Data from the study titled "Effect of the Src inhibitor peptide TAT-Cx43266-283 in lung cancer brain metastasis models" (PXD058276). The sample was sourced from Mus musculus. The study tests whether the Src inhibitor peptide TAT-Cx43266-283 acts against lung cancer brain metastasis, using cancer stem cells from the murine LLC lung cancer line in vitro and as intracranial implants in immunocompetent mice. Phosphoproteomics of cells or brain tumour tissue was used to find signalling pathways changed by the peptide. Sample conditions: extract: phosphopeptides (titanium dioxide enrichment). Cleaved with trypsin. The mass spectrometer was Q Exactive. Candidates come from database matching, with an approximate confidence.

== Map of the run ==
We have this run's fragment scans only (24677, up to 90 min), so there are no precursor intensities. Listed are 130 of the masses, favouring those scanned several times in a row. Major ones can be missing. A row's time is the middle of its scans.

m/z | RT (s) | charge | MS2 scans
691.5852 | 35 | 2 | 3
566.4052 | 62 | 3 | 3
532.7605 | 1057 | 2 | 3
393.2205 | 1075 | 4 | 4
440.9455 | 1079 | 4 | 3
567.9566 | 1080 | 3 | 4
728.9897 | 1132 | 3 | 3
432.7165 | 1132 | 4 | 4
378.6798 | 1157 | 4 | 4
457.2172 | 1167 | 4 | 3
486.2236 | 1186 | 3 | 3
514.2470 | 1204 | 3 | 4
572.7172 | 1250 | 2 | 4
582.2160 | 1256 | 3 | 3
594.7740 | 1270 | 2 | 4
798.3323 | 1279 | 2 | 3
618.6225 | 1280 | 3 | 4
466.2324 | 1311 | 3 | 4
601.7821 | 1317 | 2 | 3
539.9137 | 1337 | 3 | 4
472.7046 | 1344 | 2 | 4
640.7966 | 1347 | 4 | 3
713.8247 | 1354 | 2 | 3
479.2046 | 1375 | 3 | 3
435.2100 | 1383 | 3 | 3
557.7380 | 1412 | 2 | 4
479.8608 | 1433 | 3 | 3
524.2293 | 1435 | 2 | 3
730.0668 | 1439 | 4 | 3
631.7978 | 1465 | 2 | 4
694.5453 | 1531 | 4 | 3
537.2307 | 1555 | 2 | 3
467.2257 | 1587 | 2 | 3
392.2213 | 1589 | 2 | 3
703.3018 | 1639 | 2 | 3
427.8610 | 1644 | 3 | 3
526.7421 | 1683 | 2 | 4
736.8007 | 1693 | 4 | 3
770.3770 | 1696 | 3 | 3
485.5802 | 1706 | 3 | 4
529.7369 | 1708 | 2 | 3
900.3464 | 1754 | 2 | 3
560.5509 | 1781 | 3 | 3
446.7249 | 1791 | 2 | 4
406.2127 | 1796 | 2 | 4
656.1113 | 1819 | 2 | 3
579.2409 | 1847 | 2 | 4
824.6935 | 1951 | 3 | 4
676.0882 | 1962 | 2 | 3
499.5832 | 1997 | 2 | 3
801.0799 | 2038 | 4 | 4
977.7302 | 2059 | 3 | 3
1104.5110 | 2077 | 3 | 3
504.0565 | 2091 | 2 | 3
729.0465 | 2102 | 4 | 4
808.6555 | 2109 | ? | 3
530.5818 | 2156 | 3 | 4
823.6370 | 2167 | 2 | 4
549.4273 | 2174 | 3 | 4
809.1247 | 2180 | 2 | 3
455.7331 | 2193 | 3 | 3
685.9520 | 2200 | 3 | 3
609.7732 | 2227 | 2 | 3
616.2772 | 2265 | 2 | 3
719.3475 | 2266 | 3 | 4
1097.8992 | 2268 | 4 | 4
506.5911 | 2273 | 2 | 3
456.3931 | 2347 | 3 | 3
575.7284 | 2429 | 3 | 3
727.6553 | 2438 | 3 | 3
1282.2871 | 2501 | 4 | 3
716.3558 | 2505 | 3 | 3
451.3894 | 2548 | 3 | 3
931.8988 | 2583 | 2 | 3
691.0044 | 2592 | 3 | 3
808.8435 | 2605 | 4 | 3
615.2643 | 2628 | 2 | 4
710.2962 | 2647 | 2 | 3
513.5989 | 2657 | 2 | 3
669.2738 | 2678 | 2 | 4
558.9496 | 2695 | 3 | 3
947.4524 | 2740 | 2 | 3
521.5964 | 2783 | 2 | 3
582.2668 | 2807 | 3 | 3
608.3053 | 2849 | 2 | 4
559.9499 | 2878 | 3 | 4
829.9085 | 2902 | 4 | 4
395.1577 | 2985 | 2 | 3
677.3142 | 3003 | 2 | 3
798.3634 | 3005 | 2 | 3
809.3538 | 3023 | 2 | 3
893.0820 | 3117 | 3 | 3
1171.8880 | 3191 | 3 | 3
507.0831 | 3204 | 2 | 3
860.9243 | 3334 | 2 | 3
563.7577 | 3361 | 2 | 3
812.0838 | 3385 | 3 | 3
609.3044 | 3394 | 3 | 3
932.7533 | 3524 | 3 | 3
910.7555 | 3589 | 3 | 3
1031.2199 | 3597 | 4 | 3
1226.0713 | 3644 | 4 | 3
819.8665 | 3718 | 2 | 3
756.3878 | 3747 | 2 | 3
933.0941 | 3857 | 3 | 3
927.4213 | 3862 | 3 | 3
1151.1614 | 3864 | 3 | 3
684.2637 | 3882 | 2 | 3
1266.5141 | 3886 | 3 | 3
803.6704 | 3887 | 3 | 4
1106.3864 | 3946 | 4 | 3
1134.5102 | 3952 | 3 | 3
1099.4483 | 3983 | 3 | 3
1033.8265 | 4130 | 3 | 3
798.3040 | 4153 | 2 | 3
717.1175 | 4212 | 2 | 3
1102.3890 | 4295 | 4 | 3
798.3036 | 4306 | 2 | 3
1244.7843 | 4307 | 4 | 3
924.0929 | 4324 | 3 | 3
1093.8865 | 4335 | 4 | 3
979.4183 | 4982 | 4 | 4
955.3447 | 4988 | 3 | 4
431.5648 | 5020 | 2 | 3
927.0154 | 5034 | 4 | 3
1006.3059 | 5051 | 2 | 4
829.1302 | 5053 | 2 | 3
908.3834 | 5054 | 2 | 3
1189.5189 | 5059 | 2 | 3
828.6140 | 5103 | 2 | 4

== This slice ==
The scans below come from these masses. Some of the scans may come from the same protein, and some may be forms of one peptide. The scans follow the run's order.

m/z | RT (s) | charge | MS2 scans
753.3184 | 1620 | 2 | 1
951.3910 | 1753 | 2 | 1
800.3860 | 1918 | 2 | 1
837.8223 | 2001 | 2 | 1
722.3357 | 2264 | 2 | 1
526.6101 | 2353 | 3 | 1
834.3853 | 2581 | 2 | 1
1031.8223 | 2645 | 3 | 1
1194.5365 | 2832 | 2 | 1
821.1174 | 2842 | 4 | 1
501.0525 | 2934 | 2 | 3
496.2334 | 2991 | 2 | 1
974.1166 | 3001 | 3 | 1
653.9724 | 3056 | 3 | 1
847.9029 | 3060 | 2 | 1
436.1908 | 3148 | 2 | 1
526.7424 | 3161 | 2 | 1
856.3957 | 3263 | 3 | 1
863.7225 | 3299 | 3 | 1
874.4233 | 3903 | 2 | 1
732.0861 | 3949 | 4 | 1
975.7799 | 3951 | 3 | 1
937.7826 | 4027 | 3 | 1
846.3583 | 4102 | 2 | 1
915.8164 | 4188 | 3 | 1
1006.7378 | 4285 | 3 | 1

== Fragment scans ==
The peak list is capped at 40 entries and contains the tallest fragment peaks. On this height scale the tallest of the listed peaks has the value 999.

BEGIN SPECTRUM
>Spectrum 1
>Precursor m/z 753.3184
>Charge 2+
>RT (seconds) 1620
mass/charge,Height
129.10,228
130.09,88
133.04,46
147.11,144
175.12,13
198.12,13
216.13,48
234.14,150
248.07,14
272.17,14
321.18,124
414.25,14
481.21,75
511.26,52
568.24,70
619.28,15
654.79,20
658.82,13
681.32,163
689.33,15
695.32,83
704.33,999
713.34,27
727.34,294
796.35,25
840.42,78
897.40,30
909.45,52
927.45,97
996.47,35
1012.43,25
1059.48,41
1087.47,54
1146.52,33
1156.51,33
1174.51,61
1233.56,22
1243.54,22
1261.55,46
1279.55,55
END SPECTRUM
Peaks accounted for:
y1 147.11
y2 234.14
y3 321.18
y4 481.21
y5 568.24
y6 681.32
y7 796.35
y8 897.40
y9 1012.43
y1-H2O 129.10
y1-NH3 130.09
y2-H2O 216.13
y11-H3PO4(2+) 619.28
y12-H3PO4(2+) 654.79
b5-H3PO4 511.26
b7-H3PO4 727.34
b8-H3PO4 840.42
b9-H3PO4 927.45
b10-H3PO4 1087.47
b11-H3PO4 1174.51
b12-H3PO4 1261.55
prec-H3PO4(2+) 704.33
internal SC(cam) 248.07
C(cam) immonium 133.04
Best candidate: VAS(ph)RDTDLSC(cam)SSK
Posterior probability: 98%
Protein: EH domain-binding protein 1-like protein 1 (Ehbp1l1, Q99MS7)

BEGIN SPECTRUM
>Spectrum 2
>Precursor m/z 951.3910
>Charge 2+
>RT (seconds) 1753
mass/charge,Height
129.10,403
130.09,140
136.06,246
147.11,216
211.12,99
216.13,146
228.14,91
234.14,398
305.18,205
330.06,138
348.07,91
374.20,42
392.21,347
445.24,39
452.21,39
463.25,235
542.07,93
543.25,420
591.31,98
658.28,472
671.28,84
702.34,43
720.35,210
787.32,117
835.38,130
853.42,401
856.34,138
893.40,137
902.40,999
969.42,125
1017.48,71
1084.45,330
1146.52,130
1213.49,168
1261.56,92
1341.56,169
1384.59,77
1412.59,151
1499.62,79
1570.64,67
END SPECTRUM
Peaks accounted for:
y1 147.11
y2 234.14
y3 305.18
y4 392.21
y5 463.25
y6 591.31
y7 720.35
y8 835.38
b2 228.14
b5 543.25
b6 658.28
b7 787.32
y1-H2O 129.10
y1-NH3 130.09
y2-H2O 216.13
y4-H2O 374.20
y5-H2O 445.24
y7-H2O 702.34
y10-H3PO4 1017.48
y11-H3PO4 1146.52
y12-H3PO4 1261.56
b2-NH3 211.12
b8-H3PO4 856.34
b9-H3PO4 969.42
b10-H3PO4 1084.45
b11-H3PO4 1213.49
b12-H3PO4 1341.56
b12-H3PO4(2+) 671.28
b13-H3PO4 1412.59
b14-H3PO4 1499.62
prec-H3PO4(2+) 902.40
Best candidate: AREADDES(ph)LDEQASASK
Posterior probability: 99%
Protein: Cdc42 effector protein 4 (Cdc42ep4, Q9JM96)

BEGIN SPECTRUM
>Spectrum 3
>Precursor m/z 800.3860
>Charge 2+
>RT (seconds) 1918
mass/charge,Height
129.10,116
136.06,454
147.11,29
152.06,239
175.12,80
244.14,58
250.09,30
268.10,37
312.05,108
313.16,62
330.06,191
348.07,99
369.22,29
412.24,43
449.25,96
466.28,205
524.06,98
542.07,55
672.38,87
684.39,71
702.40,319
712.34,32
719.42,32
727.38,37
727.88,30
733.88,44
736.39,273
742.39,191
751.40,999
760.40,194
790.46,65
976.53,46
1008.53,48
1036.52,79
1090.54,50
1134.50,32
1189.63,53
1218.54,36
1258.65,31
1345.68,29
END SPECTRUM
Peaks accounted for:
y1 175.12
y3 369.22
y4 466.28
y7 719.42
y8 790.46
y10 976.53
y12 1189.63
b2 244.14
b11 1134.50
y4-NH3 449.25
y7-NH3 702.40
y13-H3PO4 1258.65
y14-H3PO4 1345.68
b3-H3PO4 313.16
b7-H3PO4 712.34
b11-H3PO4 1036.52
prec-H3PO4(2+) 751.40
Best candidate: RSS(ph)VNGEAGPVPPPR
Posterior probability: 95%
Protein: EH domain-binding protein 1-like protein 1 (Ehbp1l1, Q99MS7)

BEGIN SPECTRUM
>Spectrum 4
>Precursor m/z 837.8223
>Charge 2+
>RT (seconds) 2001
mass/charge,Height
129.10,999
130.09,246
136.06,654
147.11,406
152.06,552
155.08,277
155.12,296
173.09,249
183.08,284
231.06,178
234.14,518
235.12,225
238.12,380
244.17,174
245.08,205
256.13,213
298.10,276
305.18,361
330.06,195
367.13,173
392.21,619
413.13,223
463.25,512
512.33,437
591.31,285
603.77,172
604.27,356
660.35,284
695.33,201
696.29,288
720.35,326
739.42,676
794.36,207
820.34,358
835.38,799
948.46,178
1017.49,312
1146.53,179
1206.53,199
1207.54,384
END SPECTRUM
Relative to scan 2, this peptide measures about 227.14 Da lighter. The peaks in common include that scan's y1, y2, y3, y4, y5, y6, y7 and y8.
Peaks accounted for:
y1 147.11
y2 234.14
y3 305.18
y4 392.21
y5 463.25
y6 591.31
y7 720.35
y8 835.38
y9 948.46
y1-H2O 129.10
y1-NH3 130.09
y10-H3PO4 1017.49
y11-H3PO4 1146.53
b2-H2O 183.08
b3-H2O 298.10
b4-H2O 413.13
a2 173.09
internal DD 231.06
internal DE 245.08
Best candidate: EADDES(ph)LDEQASASK
Posterior probability: 99%
Protein: Cdc42 effector protein 4 (Cdc42ep4, Q9JM96)

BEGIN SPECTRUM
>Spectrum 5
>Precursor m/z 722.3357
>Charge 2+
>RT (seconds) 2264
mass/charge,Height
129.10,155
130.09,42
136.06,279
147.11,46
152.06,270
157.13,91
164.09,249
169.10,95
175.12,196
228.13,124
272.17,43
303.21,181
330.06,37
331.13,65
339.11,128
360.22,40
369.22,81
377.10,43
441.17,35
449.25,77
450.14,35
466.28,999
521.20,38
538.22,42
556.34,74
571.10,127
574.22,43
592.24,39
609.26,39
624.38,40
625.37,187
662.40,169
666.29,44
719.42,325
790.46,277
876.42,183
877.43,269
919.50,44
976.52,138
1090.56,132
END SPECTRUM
Relative to scan 3, the neutral mass is about 156.10 Da lighter. Shared peaks include scan 3's y1, y3, y4, y7, y8 and y10.
Peaks accounted for:
y1 175.12
y2 272.17
y3 369.22
y4 466.28
y6 662.40
y7 719.42
y8 790.46
y9 919.50
y10 976.52
y11 1090.56
y4-NH3 449.25
Best candidate: SS(ph)VNGEAGPVPPPR
Posterior probability: 60%
Other possibilities: S(ph)SVNGEAGPVPPPR, 40%
Protein: EH domain-binding protein 1-like protein 1 (Ehbp1l1, Q99MS7)

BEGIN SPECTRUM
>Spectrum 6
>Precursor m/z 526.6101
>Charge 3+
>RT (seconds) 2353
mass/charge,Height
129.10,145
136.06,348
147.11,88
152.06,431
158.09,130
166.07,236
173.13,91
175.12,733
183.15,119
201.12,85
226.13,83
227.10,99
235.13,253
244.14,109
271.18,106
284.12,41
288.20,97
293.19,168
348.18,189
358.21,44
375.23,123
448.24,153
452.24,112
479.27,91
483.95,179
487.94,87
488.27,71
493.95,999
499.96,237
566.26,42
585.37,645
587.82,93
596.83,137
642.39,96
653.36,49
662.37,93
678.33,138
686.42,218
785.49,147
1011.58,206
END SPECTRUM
Peaks accounted for:
y1 175.12
y2 288.20
y3 375.23
y5 585.37
y5(2+) 293.19
y6 686.42
y7 785.49
y9 1011.58
b2 244.14
b4(2+) 284.12
y1-NH3 158.09
y2-NH3 271.18
y3-NH3 358.21
y12-H3PO4(2+) 662.37
b2-H2O 226.13
b4-H3PO4(2+) 235.13
b6-H3PO4(2+) 348.18
b8-H3PO4(2+) 448.24
b11-H3PO4(2+) 596.83
b12-H3PO4(2+) 653.36
prec-H3PO4(3+) 493.95
internal VT-CO 173.13
internal VT 201.12
internal PE 227.10
Best candidate: RSS(ph)RPEVTPISLR
Posterior probability: 70%
Other possibilities: RS(ph)SRPEVTPISLR, 30%
Protein: GAS2-like protein 1 (Gas2l1, Q8JZP9)

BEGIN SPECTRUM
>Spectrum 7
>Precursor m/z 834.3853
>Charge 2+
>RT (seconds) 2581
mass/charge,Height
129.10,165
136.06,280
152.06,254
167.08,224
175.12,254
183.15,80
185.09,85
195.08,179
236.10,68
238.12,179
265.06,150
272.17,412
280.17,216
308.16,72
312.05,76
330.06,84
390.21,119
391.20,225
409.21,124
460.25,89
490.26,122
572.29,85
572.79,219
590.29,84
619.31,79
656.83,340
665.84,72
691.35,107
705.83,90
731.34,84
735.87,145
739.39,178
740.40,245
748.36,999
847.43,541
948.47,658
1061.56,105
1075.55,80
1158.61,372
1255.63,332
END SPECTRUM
Peaks accounted for:
y1 175.12
y3 390.21
y5 590.29
y7 748.36
y8 847.43
y9 948.47
y10 1061.56
y11 1158.61
internal PS-H2O 167.08
internal PS 185.09
internal S(ph)P 265.06
Best candidate: ASS(ph)PSPLTVGTAESQR
Posterior probability: 45%
Other possibilities: ASSPS(ph)PLTVGTAESQR, 40%; AS(ph)SPSPLTVGTAESQR, 10%
Protein: mRNA-decapping enzyme 1A (Dcp1a, Q91YD3)

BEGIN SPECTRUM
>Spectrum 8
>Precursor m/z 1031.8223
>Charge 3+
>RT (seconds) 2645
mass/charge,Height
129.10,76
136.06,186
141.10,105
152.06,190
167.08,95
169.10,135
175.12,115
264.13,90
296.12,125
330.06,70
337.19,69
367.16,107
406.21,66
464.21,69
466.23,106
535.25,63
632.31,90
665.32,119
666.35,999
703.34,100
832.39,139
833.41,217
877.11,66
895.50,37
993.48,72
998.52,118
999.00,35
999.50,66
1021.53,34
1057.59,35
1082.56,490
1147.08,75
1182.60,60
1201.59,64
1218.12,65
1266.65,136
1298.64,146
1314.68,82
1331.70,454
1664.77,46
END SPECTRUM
Peaks accounted for:
y1 175.12
y11 1331.70
y11(2+) 666.35
y19(2+) 998.52
y21(2+) 1082.56
y22(2+) 1147.08
y23(2+) 1182.60
y24(2+) 1218.12
y25(2+) 1266.65
b2 169.10
y9-NH3 1057.59
y11-NH3 1314.68
b4-H3PO4 367.16
b5-H3PO4 464.21
b7-H3PO4 632.31
b8-H3PO4 703.34
b9-H3PO4 832.39
a2 141.10
internal PPAA 337.19
internal PPAAE 466.23
Best candidate: APES(ph)PPAAEPAPAVGPAGDPC(cam)PPRQPQPVR
Posterior probability: 90%
Protein: Polymerase (RNA) II (DNA directed) polypeptide M (Polr2m, A0A3B2WBC6)

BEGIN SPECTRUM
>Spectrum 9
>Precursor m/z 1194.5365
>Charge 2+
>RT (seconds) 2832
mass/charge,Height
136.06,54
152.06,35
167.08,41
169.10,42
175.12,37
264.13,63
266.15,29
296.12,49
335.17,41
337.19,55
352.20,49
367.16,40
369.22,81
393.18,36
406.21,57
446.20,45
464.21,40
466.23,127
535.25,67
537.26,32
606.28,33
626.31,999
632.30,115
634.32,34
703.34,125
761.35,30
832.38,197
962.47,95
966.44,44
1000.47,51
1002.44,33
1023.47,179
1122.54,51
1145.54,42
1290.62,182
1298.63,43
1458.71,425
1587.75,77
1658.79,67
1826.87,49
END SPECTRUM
Against scan 8, this peptide measures about 705.39 Da lighter. Shared peaks include that scan's b2 and y1. Shifted by that mass: scan 8's y11 to 626.31 (y5 here).
Peaks accounted for:
y1 175.12
y3 369.22
y5 626.31
y9 966.44
y10 1023.47
y11 1122.54
y13 1290.62
y15 1458.71
y16 1587.75
y17 1658.79
y19 1826.87
y20(2+) 962.47
b2 169.10
y3-NH3 352.20
b4-H3PO4 367.16
b5-H3PO4 464.21
b7-H3PO4 632.30
b8-H3PO4 703.34
b9-H3PO4 832.38
b11-H3PO4 1000.47
prec-H3PO4(2+) 1145.54
internal PPA 266.15
internal PPAA 337.19
internal PPAAE 466.23
internal PAAEPA 537.26
Best candidate: APES(ph)PPAAEPAPAVGPAGDPC(cam)PPR
Posterior probability: 99%
Protein: Polymerase (RNA) II (DNA directed) polypeptide M (Polr2m, A0A3B2WBC6)

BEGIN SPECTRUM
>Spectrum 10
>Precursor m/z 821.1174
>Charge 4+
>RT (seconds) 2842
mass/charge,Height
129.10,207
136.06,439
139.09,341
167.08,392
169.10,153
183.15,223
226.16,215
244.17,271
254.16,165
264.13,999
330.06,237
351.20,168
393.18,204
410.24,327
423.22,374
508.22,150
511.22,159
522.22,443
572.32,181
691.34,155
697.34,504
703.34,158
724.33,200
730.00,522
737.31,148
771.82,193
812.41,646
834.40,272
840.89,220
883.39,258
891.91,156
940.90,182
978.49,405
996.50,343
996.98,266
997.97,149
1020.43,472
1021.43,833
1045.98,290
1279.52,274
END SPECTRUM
Peaks accounted for: no ion series assigned
Best candidate: no reliable match

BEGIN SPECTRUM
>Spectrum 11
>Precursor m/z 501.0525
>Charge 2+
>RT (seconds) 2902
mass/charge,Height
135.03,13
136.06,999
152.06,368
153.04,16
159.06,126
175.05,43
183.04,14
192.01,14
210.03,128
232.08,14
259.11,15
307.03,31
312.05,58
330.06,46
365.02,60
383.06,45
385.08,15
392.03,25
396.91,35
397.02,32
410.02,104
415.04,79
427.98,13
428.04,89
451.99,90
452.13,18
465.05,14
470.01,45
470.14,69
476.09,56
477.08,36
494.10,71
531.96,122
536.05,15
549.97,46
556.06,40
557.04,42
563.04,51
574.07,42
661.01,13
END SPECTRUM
Peaks accounted for: no ion series assigned
Best candidate: unidentified

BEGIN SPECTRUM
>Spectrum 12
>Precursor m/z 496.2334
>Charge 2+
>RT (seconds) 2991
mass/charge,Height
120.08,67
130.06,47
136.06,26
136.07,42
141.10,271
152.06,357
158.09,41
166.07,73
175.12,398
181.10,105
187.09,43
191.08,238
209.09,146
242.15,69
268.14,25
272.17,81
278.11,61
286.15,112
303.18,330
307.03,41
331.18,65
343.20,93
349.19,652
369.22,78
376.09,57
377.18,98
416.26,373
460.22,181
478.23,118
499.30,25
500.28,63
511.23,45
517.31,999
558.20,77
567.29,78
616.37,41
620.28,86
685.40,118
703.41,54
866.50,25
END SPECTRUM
Peaks accounted for:
y1 175.12
y2 303.18
y3 416.26
y4 517.31
y5 616.37
b2 209.09
b3 376.09
y1-NH3 158.09
y2-NH3 286.15
y4-H2O 499.30
y4-NH3 500.28
y6-H3PO4 685.40
y6-H3PO4(2+) 343.20
b2-H2O 191.08
b3-H3PO4 278.11
b4-H3PO4 377.18
b5-H3PO4 478.23
b5-H2O 558.20
a2 181.10
internal LQ 242.15
Best candidate: (pyro)-QPS(ph)VTLQR
Posterior probability: 99%
Protein: Disks large homolog 2 (Dlg2, Q91XM9)

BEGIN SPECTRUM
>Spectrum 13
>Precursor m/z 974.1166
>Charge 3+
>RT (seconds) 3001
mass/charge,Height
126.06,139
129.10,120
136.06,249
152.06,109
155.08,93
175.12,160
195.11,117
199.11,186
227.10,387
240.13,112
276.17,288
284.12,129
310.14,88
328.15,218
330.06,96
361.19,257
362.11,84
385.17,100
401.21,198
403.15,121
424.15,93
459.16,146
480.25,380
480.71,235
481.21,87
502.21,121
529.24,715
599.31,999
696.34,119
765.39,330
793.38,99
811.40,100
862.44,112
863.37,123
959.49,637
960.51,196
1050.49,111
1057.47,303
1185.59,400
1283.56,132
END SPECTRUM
Peaks accounted for:
y1 175.12
y2 276.17
y5 599.31
y7 863.37
y8(2+) 480.71
y9 1057.47
y9(2+) 529.24
y11 1283.56
b9 811.40
y7-H3PO4 765.39
y8-H3PO4 862.44
y9-H3PO4 959.49
y9-H3PO4(2+) 480.25
y11-H3PO4 1185.59
b9-H2O 793.38
internal GP 155.08
internal PP 195.11
internal TP 199.11
internal EP 227.10
internal PAA 240.13
internal GPE 284.12
internal PET-H2O 310.14
internal PET 328.15
internal PPS(ph) 362.11
internal SEPA 385.17
internal PPPS(ph) 459.16
Best candidate: GQGSEPAAITGGQVGPETPEPPPS(ph)PPETR
Posterior probability: 90%
Protein: EH domain-binding protein 1-like protein 1 (Ehbp1l1, Q99MS7)

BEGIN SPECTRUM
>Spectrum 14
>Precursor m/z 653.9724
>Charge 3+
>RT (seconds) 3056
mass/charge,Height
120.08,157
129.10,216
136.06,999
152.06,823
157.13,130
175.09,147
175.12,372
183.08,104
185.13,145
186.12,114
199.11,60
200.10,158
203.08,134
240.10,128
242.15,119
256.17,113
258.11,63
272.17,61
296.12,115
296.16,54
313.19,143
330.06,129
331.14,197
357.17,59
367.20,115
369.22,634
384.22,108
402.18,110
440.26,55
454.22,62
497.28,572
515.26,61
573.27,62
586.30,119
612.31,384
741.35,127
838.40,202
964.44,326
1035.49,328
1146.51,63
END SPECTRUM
Peaks accounted for:
y1 175.12
y2 272.17
y3 369.22
y4 440.26
y5 497.28
y6 612.31
y7 741.35
y8 838.40
b2 203.08
b3 331.14
b4 402.18
b5 515.26
b6 586.30
y9-H3PO4(2+) 454.22
y10-H3PO4 964.44
y11-H3PO4 1035.49
a2 175.09
internal AL-CO 157.13
internal AL 185.13
internal AQ 200.10
internal LQ 242.15
internal ALA 256.17
internal QAL 313.19
internal AQAL 384.22
Best candidate: MAQALALQAGS(ph)PEDGAPPR
Posterior probability: 99%
Protein: Liprin-alpha-3 (Ppfia3, P60469)

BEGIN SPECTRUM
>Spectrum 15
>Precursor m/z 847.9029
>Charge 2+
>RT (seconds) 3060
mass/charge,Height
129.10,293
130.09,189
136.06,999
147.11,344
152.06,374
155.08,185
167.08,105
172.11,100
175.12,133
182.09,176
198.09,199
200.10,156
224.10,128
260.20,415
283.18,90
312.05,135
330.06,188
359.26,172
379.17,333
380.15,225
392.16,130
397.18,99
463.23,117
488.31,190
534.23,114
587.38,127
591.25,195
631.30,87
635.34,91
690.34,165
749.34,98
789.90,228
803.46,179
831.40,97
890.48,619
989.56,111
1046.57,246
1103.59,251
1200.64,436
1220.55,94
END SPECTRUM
Peaks accounted for:
y1 147.11
y2 260.20
y3 359.26
y4 488.31
y5 587.38
y7 803.46
y8 890.48
y9 989.56
y10 1046.57
y11 1103.59
y12 1200.64
b2 200.10
y1-H2O 129.10
y1-NH3 130.09
y13-H3PO4(2+) 635.34
b2-H2O 182.09
b4-H3PO4 397.18
a2 172.11
internal PG 155.08
Best candidate: QAQS(ph)PGGVSSEVEVLK
Posterior probability: 99%
Protein: Liprin-alpha-3 (Ppfia3, P60469)

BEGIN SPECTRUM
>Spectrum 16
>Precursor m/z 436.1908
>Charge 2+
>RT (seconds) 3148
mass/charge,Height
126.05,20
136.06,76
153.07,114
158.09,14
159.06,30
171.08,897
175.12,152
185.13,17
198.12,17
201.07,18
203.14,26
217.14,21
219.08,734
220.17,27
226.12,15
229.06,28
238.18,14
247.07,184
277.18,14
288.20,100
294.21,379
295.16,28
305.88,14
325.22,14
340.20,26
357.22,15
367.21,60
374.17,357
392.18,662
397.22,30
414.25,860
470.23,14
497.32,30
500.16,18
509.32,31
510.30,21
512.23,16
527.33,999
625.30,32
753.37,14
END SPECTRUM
Peaks accounted for:
y1 175.12
y2 288.20
y4 512.23
y5 625.30
b2 247.07
y1-NH3 158.09
y3-H3PO4 357.22
y4-H3PO4 414.25
y5-H3PO4 527.33
b2-H2O 229.06
a2 219.08
Best candidate: DMLGS(ph)LR
Posterior probability: 99%
Protein: Cdc42 effector protein 4 (Cdc42ep4, Q9JM96)

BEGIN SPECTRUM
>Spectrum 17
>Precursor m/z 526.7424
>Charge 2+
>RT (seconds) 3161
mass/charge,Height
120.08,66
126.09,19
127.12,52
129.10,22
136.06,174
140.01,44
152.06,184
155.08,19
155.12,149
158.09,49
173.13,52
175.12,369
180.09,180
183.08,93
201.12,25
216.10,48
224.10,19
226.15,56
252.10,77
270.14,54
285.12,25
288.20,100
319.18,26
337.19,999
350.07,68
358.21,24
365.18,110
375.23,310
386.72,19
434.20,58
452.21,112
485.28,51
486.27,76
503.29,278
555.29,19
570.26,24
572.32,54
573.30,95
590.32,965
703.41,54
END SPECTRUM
Peaks accounted for:
y1 175.12
y2 288.20
y3 375.23
y4 503.29
y5 590.32
y6 703.41
b2 183.08
b3 350.07
y1-NH3 158.09
y3-NH3 358.21
y4-H2O 485.28
y4-NH3 486.27
y5-H2O 572.32
y5-NH3 573.30
y7-H3PO4(2+) 386.72
b3-H3PO4 252.10
b4-H3PO4 365.18
b5-H3PO4 452.21
a2 155.08
internal LS-CO 173.13
internal LS 201.12
internal SQ 216.10
Best candidate: (pyro)-QAS(ph)LSQSIR
Posterior probability: 99%
Protein: Inactive rhomboid protein 2 (Rhbdf2, Q80WQ6)

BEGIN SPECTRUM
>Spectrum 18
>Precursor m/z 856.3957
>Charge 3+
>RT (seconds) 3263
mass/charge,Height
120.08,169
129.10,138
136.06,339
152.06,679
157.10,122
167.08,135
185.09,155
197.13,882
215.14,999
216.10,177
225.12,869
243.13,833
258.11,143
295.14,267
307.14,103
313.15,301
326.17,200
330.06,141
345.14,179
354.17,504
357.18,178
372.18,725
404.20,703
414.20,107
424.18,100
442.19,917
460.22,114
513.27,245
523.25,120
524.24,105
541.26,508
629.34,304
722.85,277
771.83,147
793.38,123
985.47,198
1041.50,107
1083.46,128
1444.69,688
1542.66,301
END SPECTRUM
Peaks accounted for:
y2 307.14
y3 404.20
y5 629.34
y9 1083.46
y13 1542.66
y13(2+) 771.83
b2 243.13
b3 372.18
y1-H2O 129.10
y9-H3PO4 985.47
y13-H3PO4 1444.69
y13-H3PO4(2+) 722.85
b2-H2O 225.12
b3-H2O 354.17
a2 215.14
internal PS-CO 157.10
internal PS-H2O 167.08
internal PS 185.09
internal VP 197.13
internal SQ 216.10
internal PSQ-H2O 295.14
internal PSQ 313.15
internal EVP 326.17
internal SQE 345.14
internal QEV 357.18
internal PSQE 442.19
internal PSFQ 460.22
internal PSQEV 541.26
F immonium 120.08
Best candidate: ELELPSQEVPSFQGTES(ph)PKPC(cam)K
Posterior probability: 85%
Other possibilities: ELELPSQEVPSFQGT(ph)ESPKPC(cam)K, 5%
Protein: Inactive rhomboid protein 2 (Rhbdf2, Q80WQ6)

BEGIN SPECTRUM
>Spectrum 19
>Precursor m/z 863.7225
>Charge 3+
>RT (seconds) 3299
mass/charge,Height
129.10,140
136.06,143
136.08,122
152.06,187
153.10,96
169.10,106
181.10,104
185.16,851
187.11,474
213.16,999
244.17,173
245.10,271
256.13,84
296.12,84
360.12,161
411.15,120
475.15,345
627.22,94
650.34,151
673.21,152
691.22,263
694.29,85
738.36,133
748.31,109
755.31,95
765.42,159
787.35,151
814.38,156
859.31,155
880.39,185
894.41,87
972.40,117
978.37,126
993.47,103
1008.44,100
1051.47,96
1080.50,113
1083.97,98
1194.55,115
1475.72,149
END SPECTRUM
Peaks accounted for:
y2 187.11
y6 748.31
y8 978.37
y14(2+) 787.35
y20(3+) 755.31
b2 213.16
y2-H2O 169.10
y3-H3PO4 256.13
y6-H3PO4 650.34
y8-H3PO4 880.39
y9-H3PO4 993.47
y10-H3PO4 1080.50
y11-H3PO4 1194.55
y14-H3PO4 1475.72
y14-H3PO4(2+) 738.36
a2 185.16
internal PM(ox) 245.10
internal PM(ox)D 360.12
internal PM(ox)DD 475.15
internal PM(ox)DDSE 691.22
Best candidate: LVLPM(ox)DDSEPALNSLDDTRHS(ph)PA
Posterior probability: 85%
Other possibilities: LVLPM(ox)DDSEPALNSLDDT(ph)RHSPA, 5%
Protein: Sodium/hydrogen exchanger 6 (Slc9a6, A1L3P4)

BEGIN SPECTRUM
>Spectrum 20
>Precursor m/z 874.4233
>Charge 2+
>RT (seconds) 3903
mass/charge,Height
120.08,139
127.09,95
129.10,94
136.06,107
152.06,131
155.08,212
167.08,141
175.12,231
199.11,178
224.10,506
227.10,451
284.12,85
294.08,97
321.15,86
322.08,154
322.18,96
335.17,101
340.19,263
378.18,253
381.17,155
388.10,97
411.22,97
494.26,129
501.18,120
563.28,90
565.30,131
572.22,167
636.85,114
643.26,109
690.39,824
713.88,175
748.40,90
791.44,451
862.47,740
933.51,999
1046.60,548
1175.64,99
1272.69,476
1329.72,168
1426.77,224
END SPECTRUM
Peaks accounted for:
y1 175.12
y2 322.18
y6 690.39
y7 791.44
y8 862.47
y9 933.51
y10 1046.60
y11 1175.64
y12 1272.69
y12(2+) 636.85
y13 1329.72
y14 1426.77
y14(2+) 713.88
b2 155.08
b3 322.08
y15-H3PO4(2+) 748.40
b3-H3PO4 224.10
b4-H3PO4 321.15
b5-H3PO4 378.18
a2 127.09
a3 294.08
internal TP 199.11
internal PE 227.10
internal GPE 284.12
internal PEL 340.19
internal PGPE 381.17
internal PELA 411.22
internal PGPEL 494.26
internal PGPELA 565.30
F immonium 120.08
Best candidate: GPS(ph)PGPELAATPASIFR
Posterior probability: 99%
Protein: GAS2-like protein 1 (Gas2l1, Q8JZP9)

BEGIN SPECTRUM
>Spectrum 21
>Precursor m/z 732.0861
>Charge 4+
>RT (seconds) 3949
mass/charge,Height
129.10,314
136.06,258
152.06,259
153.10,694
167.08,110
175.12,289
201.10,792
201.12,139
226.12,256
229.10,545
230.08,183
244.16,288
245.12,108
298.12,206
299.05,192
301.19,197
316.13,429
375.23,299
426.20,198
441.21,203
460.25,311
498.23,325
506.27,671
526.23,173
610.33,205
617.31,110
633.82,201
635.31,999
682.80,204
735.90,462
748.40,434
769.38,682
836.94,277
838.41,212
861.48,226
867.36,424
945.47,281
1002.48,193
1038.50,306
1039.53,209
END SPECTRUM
Peaks accounted for:
y1 175.12
y3 375.23
y4 506.27
y5 635.31
y6 748.40
y7 861.48
y12(2+) 735.90
y14(2+) 836.94
y16(2+) 945.47
y17(2+) 1002.48
y2-NH3 245.12
y5-H2O 617.31
b2-H2O 226.12
b4-H3PO4 441.21
b10-H3PO4(2+) 498.23
Best candidate: DKQS(ph)PSQANGC(cam)SDQRPIDILEMLSR
Posterior probability: 90%
Other possibilities: DKQSPS(ph)QANGC(cam)SDQRPIDILEMLSR, 10%
Protein: mRNA-decapping enzyme 1A (Dcp1a, Q91YD3)

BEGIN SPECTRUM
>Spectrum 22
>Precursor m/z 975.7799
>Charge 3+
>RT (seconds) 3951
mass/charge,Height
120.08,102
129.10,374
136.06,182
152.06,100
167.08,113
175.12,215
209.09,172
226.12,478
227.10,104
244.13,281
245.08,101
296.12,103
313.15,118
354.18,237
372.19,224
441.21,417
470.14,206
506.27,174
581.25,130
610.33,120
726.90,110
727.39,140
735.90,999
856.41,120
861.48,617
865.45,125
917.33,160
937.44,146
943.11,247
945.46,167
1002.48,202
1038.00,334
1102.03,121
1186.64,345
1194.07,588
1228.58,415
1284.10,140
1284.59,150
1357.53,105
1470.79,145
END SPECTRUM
Same neutral mass as scan 21, at another charge and at about the same time. The peaks in common include that scan's y1, y4, y7, y12(2+), y16(2+) and y17(2+).
Peaks accounted for:
y1 175.12
y4 506.27
y7 861.48
y10 1186.64
y12 1470.79
y12(2+) 735.90
y16(2+) 945.46
y17(2+) 1002.48
y18(2+) 1038.00
y19(2+) 1102.03
y21(2+) 1194.07
b2 244.13
b3 372.19
y12-H2O(2+) 726.90
y12-NH3(2+) 727.39
y22-H3PO4(2+) 1228.58
b2-H2O 226.12
b2-NH3 227.10
b3-H2O 354.18
b4-H3PO4 441.21
b6-H3PO4(2+) 313.15
b13-H3PO4 1357.53
prec-H3PO4(3+) 943.11
Best candidate: DKQS(ph)PSQANGC(cam)SDQRPIDILEMLSR
Posterior probability: 98%
Protein: mRNA-decapping enzyme 1A (Dcp1a, Q91YD3)

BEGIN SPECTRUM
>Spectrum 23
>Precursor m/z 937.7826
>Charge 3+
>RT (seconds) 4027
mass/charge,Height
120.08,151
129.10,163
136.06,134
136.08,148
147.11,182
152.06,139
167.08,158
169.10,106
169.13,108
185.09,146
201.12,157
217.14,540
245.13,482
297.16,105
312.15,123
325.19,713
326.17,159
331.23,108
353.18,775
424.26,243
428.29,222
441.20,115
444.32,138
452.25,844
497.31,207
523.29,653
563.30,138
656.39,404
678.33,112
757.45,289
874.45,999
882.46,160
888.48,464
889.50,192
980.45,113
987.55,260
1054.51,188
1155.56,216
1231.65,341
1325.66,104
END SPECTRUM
Peaks accounted for:
y1 147.11
y5 563.30
y6 678.33
y8 874.45
y11 1231.65
y1-H2O 129.10
b2-H2O 169.10
b11-H2O 1054.51
internal PAQ 297.16
internal PVD 312.15
internal PVDE 441.20
internal PVSPA 452.25
F immonium 120.08
Best candidate: VSTTTDSPVSPAQAAS(ph)PFIPVDELSSK
Posterior probability: 40%
Other possibilities: VSTTTDS(ph)PVSPAQAASPFIPVDELSSK, 5%; VSTTTDSPVS(ph)PAQAASPFIPVDELSSK, 5%; anything else, 50%
Protein: P2R1A-PPP2R2A-interacting phosphatase regulator 1 (Pabir1, Q9DB52), if the peptide is right

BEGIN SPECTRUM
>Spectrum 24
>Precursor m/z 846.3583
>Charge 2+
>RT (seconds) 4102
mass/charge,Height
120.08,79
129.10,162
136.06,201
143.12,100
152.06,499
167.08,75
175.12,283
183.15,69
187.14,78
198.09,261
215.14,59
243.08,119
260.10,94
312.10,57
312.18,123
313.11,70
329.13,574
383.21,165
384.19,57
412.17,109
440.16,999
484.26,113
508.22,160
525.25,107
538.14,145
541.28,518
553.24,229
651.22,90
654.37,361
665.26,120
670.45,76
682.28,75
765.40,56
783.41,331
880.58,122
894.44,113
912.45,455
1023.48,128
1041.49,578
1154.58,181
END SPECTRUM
Peaks accounted for:
y1 175.12
y2 312.18
y3 383.21
y4 484.26
y5 541.28
y6 654.37
y7 783.41
y8 912.45
y9 1041.49
y10 1154.58
b2 243.08
b4 538.14
b5 651.22
y7-H2O 765.40
y8-H2O 894.44
y9-H2O 1023.48
b3-H3PO4 312.10
b4-H3PO4 440.16
b5-H3PO4 553.24
b6-H3PO4 682.28
Best candidate: (pyro)-QMS(ph)QLEEELGTAHR
Posterior probability: 99%
Protein: Liprin-alpha-3 (Ppfia3, P60469)

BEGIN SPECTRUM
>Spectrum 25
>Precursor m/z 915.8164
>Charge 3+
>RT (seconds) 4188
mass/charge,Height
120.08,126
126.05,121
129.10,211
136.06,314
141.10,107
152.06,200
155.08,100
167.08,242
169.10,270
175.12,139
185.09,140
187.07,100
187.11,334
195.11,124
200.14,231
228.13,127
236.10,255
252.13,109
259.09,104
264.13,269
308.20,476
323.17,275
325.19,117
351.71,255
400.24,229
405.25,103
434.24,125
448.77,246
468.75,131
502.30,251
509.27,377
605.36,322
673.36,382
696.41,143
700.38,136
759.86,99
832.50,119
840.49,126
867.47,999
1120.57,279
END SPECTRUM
Peaks accounted for:
y1 175.12
y6 673.36
y8 867.47
y8(2+) 434.24
b2 228.13
b3 325.19
b8 832.50
y9-H3PO4(2+) 468.75
y11-H3PO4 1120.57
a2 200.14
internal LPP 308.20
internal PPLP 405.25
internal PPPPL 502.30
internal PPLPSL 605.36
Best candidate: NLPPLPSLPPPPPPLPSS(ph)PPPTSVNR
Posterior probability: 75%
Other possibilities: NLPPLPSLPPPPPPLPS(ph)SPPPTSVNR, 15%
Protein: DENN domain-containing protein 2A (Dennd2a, Q8C4S8)

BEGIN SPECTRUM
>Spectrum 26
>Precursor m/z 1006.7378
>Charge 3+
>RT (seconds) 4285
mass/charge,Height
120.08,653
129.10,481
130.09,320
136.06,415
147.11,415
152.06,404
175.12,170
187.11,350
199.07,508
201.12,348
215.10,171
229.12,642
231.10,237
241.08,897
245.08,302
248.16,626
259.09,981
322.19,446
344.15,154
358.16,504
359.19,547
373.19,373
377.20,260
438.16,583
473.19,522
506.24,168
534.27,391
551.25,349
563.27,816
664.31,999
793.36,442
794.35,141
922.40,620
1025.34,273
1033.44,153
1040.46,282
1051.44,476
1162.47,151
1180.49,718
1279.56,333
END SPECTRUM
Peaks accounted for:
y1 147.11
y2 248.16
y3 377.20
y4 506.24
y5 563.27
y6 664.31
y7 793.36
y8 922.40
y9 1051.44
y10 1180.49
y11 1279.56
b8 1025.34
y1-H2O 129.10
y1-NH3 130.09
y3-H2O 359.19
y9-H2O 1033.44
y10-H2O 1162.47
b2-NH3 241.08
b9-H3PO4 1040.46
internal DV-CO 187.11
internal LD-CO 201.12
internal DV 215.10
internal LD 229.12
internal ET 231.10
internal ED 245.08
internal EE 259.09
internal EDV 344.15
internal ELD 358.16
internal DLED 473.19
Best candidate: EQS(ph)ELDQDLEDVEEVEEEETGEETK
Posterior probability: 99%
Protein: Nucleosome assembly protein 1-like 1 (Nap1l1, P28656)

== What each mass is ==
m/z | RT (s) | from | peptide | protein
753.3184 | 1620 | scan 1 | VAS(ph)RDTDLSC(cam)SSK | Ehbp1l1
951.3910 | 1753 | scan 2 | AREADDES(ph)LDEQASASK | Cdc42ep4
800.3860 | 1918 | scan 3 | RSS(ph)VNGEAGPVPPPR | Ehbp1l1
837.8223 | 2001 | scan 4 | EADDES(ph)LDEQASASK | Cdc42ep4
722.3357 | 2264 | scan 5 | SS(ph)VNGEAGPVPPPR (site uncertain) | Ehbp1l1
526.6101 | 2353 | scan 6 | RSS(ph)RPEVTPISLR (site uncertain) | Gas2l1
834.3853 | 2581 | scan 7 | ASS(ph)PSPLTVGTAESQR (site uncertain) | Dcp1a
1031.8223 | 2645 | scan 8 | APES(ph)PPAAEPAPAVGPAGDPC(cam)PPRQPQPVR | Polr2m
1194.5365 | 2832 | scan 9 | APES(ph)PPAAEPAPAVGPAGDPC(cam)PPR | Polr2m
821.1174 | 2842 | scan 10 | not assigned | -
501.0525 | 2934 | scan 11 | not assigned | -
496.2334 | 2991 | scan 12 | (pyro)-QPS(ph)VTLQR | Dlg2
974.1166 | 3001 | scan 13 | GQGSEPAAITGGQVGPETPEPPPS(ph)PPETR | Ehbp1l1
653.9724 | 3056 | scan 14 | MAQALALQAGS(ph)PEDGAPPR | Ppfia3
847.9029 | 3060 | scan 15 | QAQS(ph)PGGVSSEVEVLK | Ppfia3
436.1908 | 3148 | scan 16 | DMLGS(ph)LR | Cdc42ep4
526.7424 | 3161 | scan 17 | (pyro)-QAS(ph)LSQSIR | Rhbdf2
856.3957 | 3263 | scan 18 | ELELPSQEVPSFQGTES(ph)PKPC(cam)K (site uncertain) | Rhbdf2
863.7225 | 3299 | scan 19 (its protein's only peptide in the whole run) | LVLPM(ox)DDSEPALNSLDDTRHS(ph)PA (site uncertain) | Slc9a6 (rests on one peptide)
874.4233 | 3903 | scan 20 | GPS(ph)PGPELAATPASIFR | Gas2l1
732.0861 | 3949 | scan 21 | DKQS(ph)PSQANGC(cam)SDQRPIDILEMLSR (site uncertain) | Dcp1a
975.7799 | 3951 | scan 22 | DKQS(ph)PSQANGC(cam)SDQRPIDILEMLSR | Dcp1a
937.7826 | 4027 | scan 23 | VSTTTDSPVSPAQAAS(ph)PFIPVDELSSK (only a guess) | Pabir1, if the peptide is right
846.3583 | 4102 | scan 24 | (pyro)-QMS(ph)QLEEELGTAHR | Ppfia3
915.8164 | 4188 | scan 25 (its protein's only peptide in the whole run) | NLPPLPSLPPPPPPLPSS(ph)PPPTSVNR (site uncertain) | Dennd2a (rests on one peptide)
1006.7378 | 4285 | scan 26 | EQS(ph)ELDQDLEDVEEVEEEETGEETK | Nap1l1

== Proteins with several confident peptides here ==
- Scans 1, 3, 5 and 13: 4 peptides of EH domain-binding protein 1-like protein 1 (Ehbp1l1, Q99MS7). These scans cover residues 261-289, 1381-1393 and 1442-1456 of its 1716 residues.
- Scans 2, 4 and 16: 3 peptides of Cdc42 effector protein 4 (Cdc42ep4, Q9JM96). These scans cover residues 57-73 and 99-105 of its 349 residues.
- Scans 6 and 20: 2 peptides of GAS2-like protein 1 (Gas2l1, Q8JZP9). These scans cover residues 314-326 and 491-507 of its 678 residues.
- Scans 7, 21 and 22: 2 peptides of mRNA-decapping enzyme 1A (Dcp1a, Q91YD3). These scans cover residues 159-183 and 541-556 of its 602 residues.
- Scans 8 and 9: 2 peptides of Polymerase (RNA) II (DNA directed) polypeptide M (Polr2m, A0A3B2WBC6). These scans cover residues 7-36 of its 84 residues.
- Scans 14, 15 and 24: 3 peptides of Liprin-alpha-3 (Ppfia3, P60469). These scans cover residues 139-154, 262-275 and 727-745 of its 1194 residues.
- Scans 17 and 18: 2 peptides of Inactive rhomboid protein 2 (Rhbdf2, Q80WQ6). These scans cover residues 81-89 and 131-152 of its 827 residues.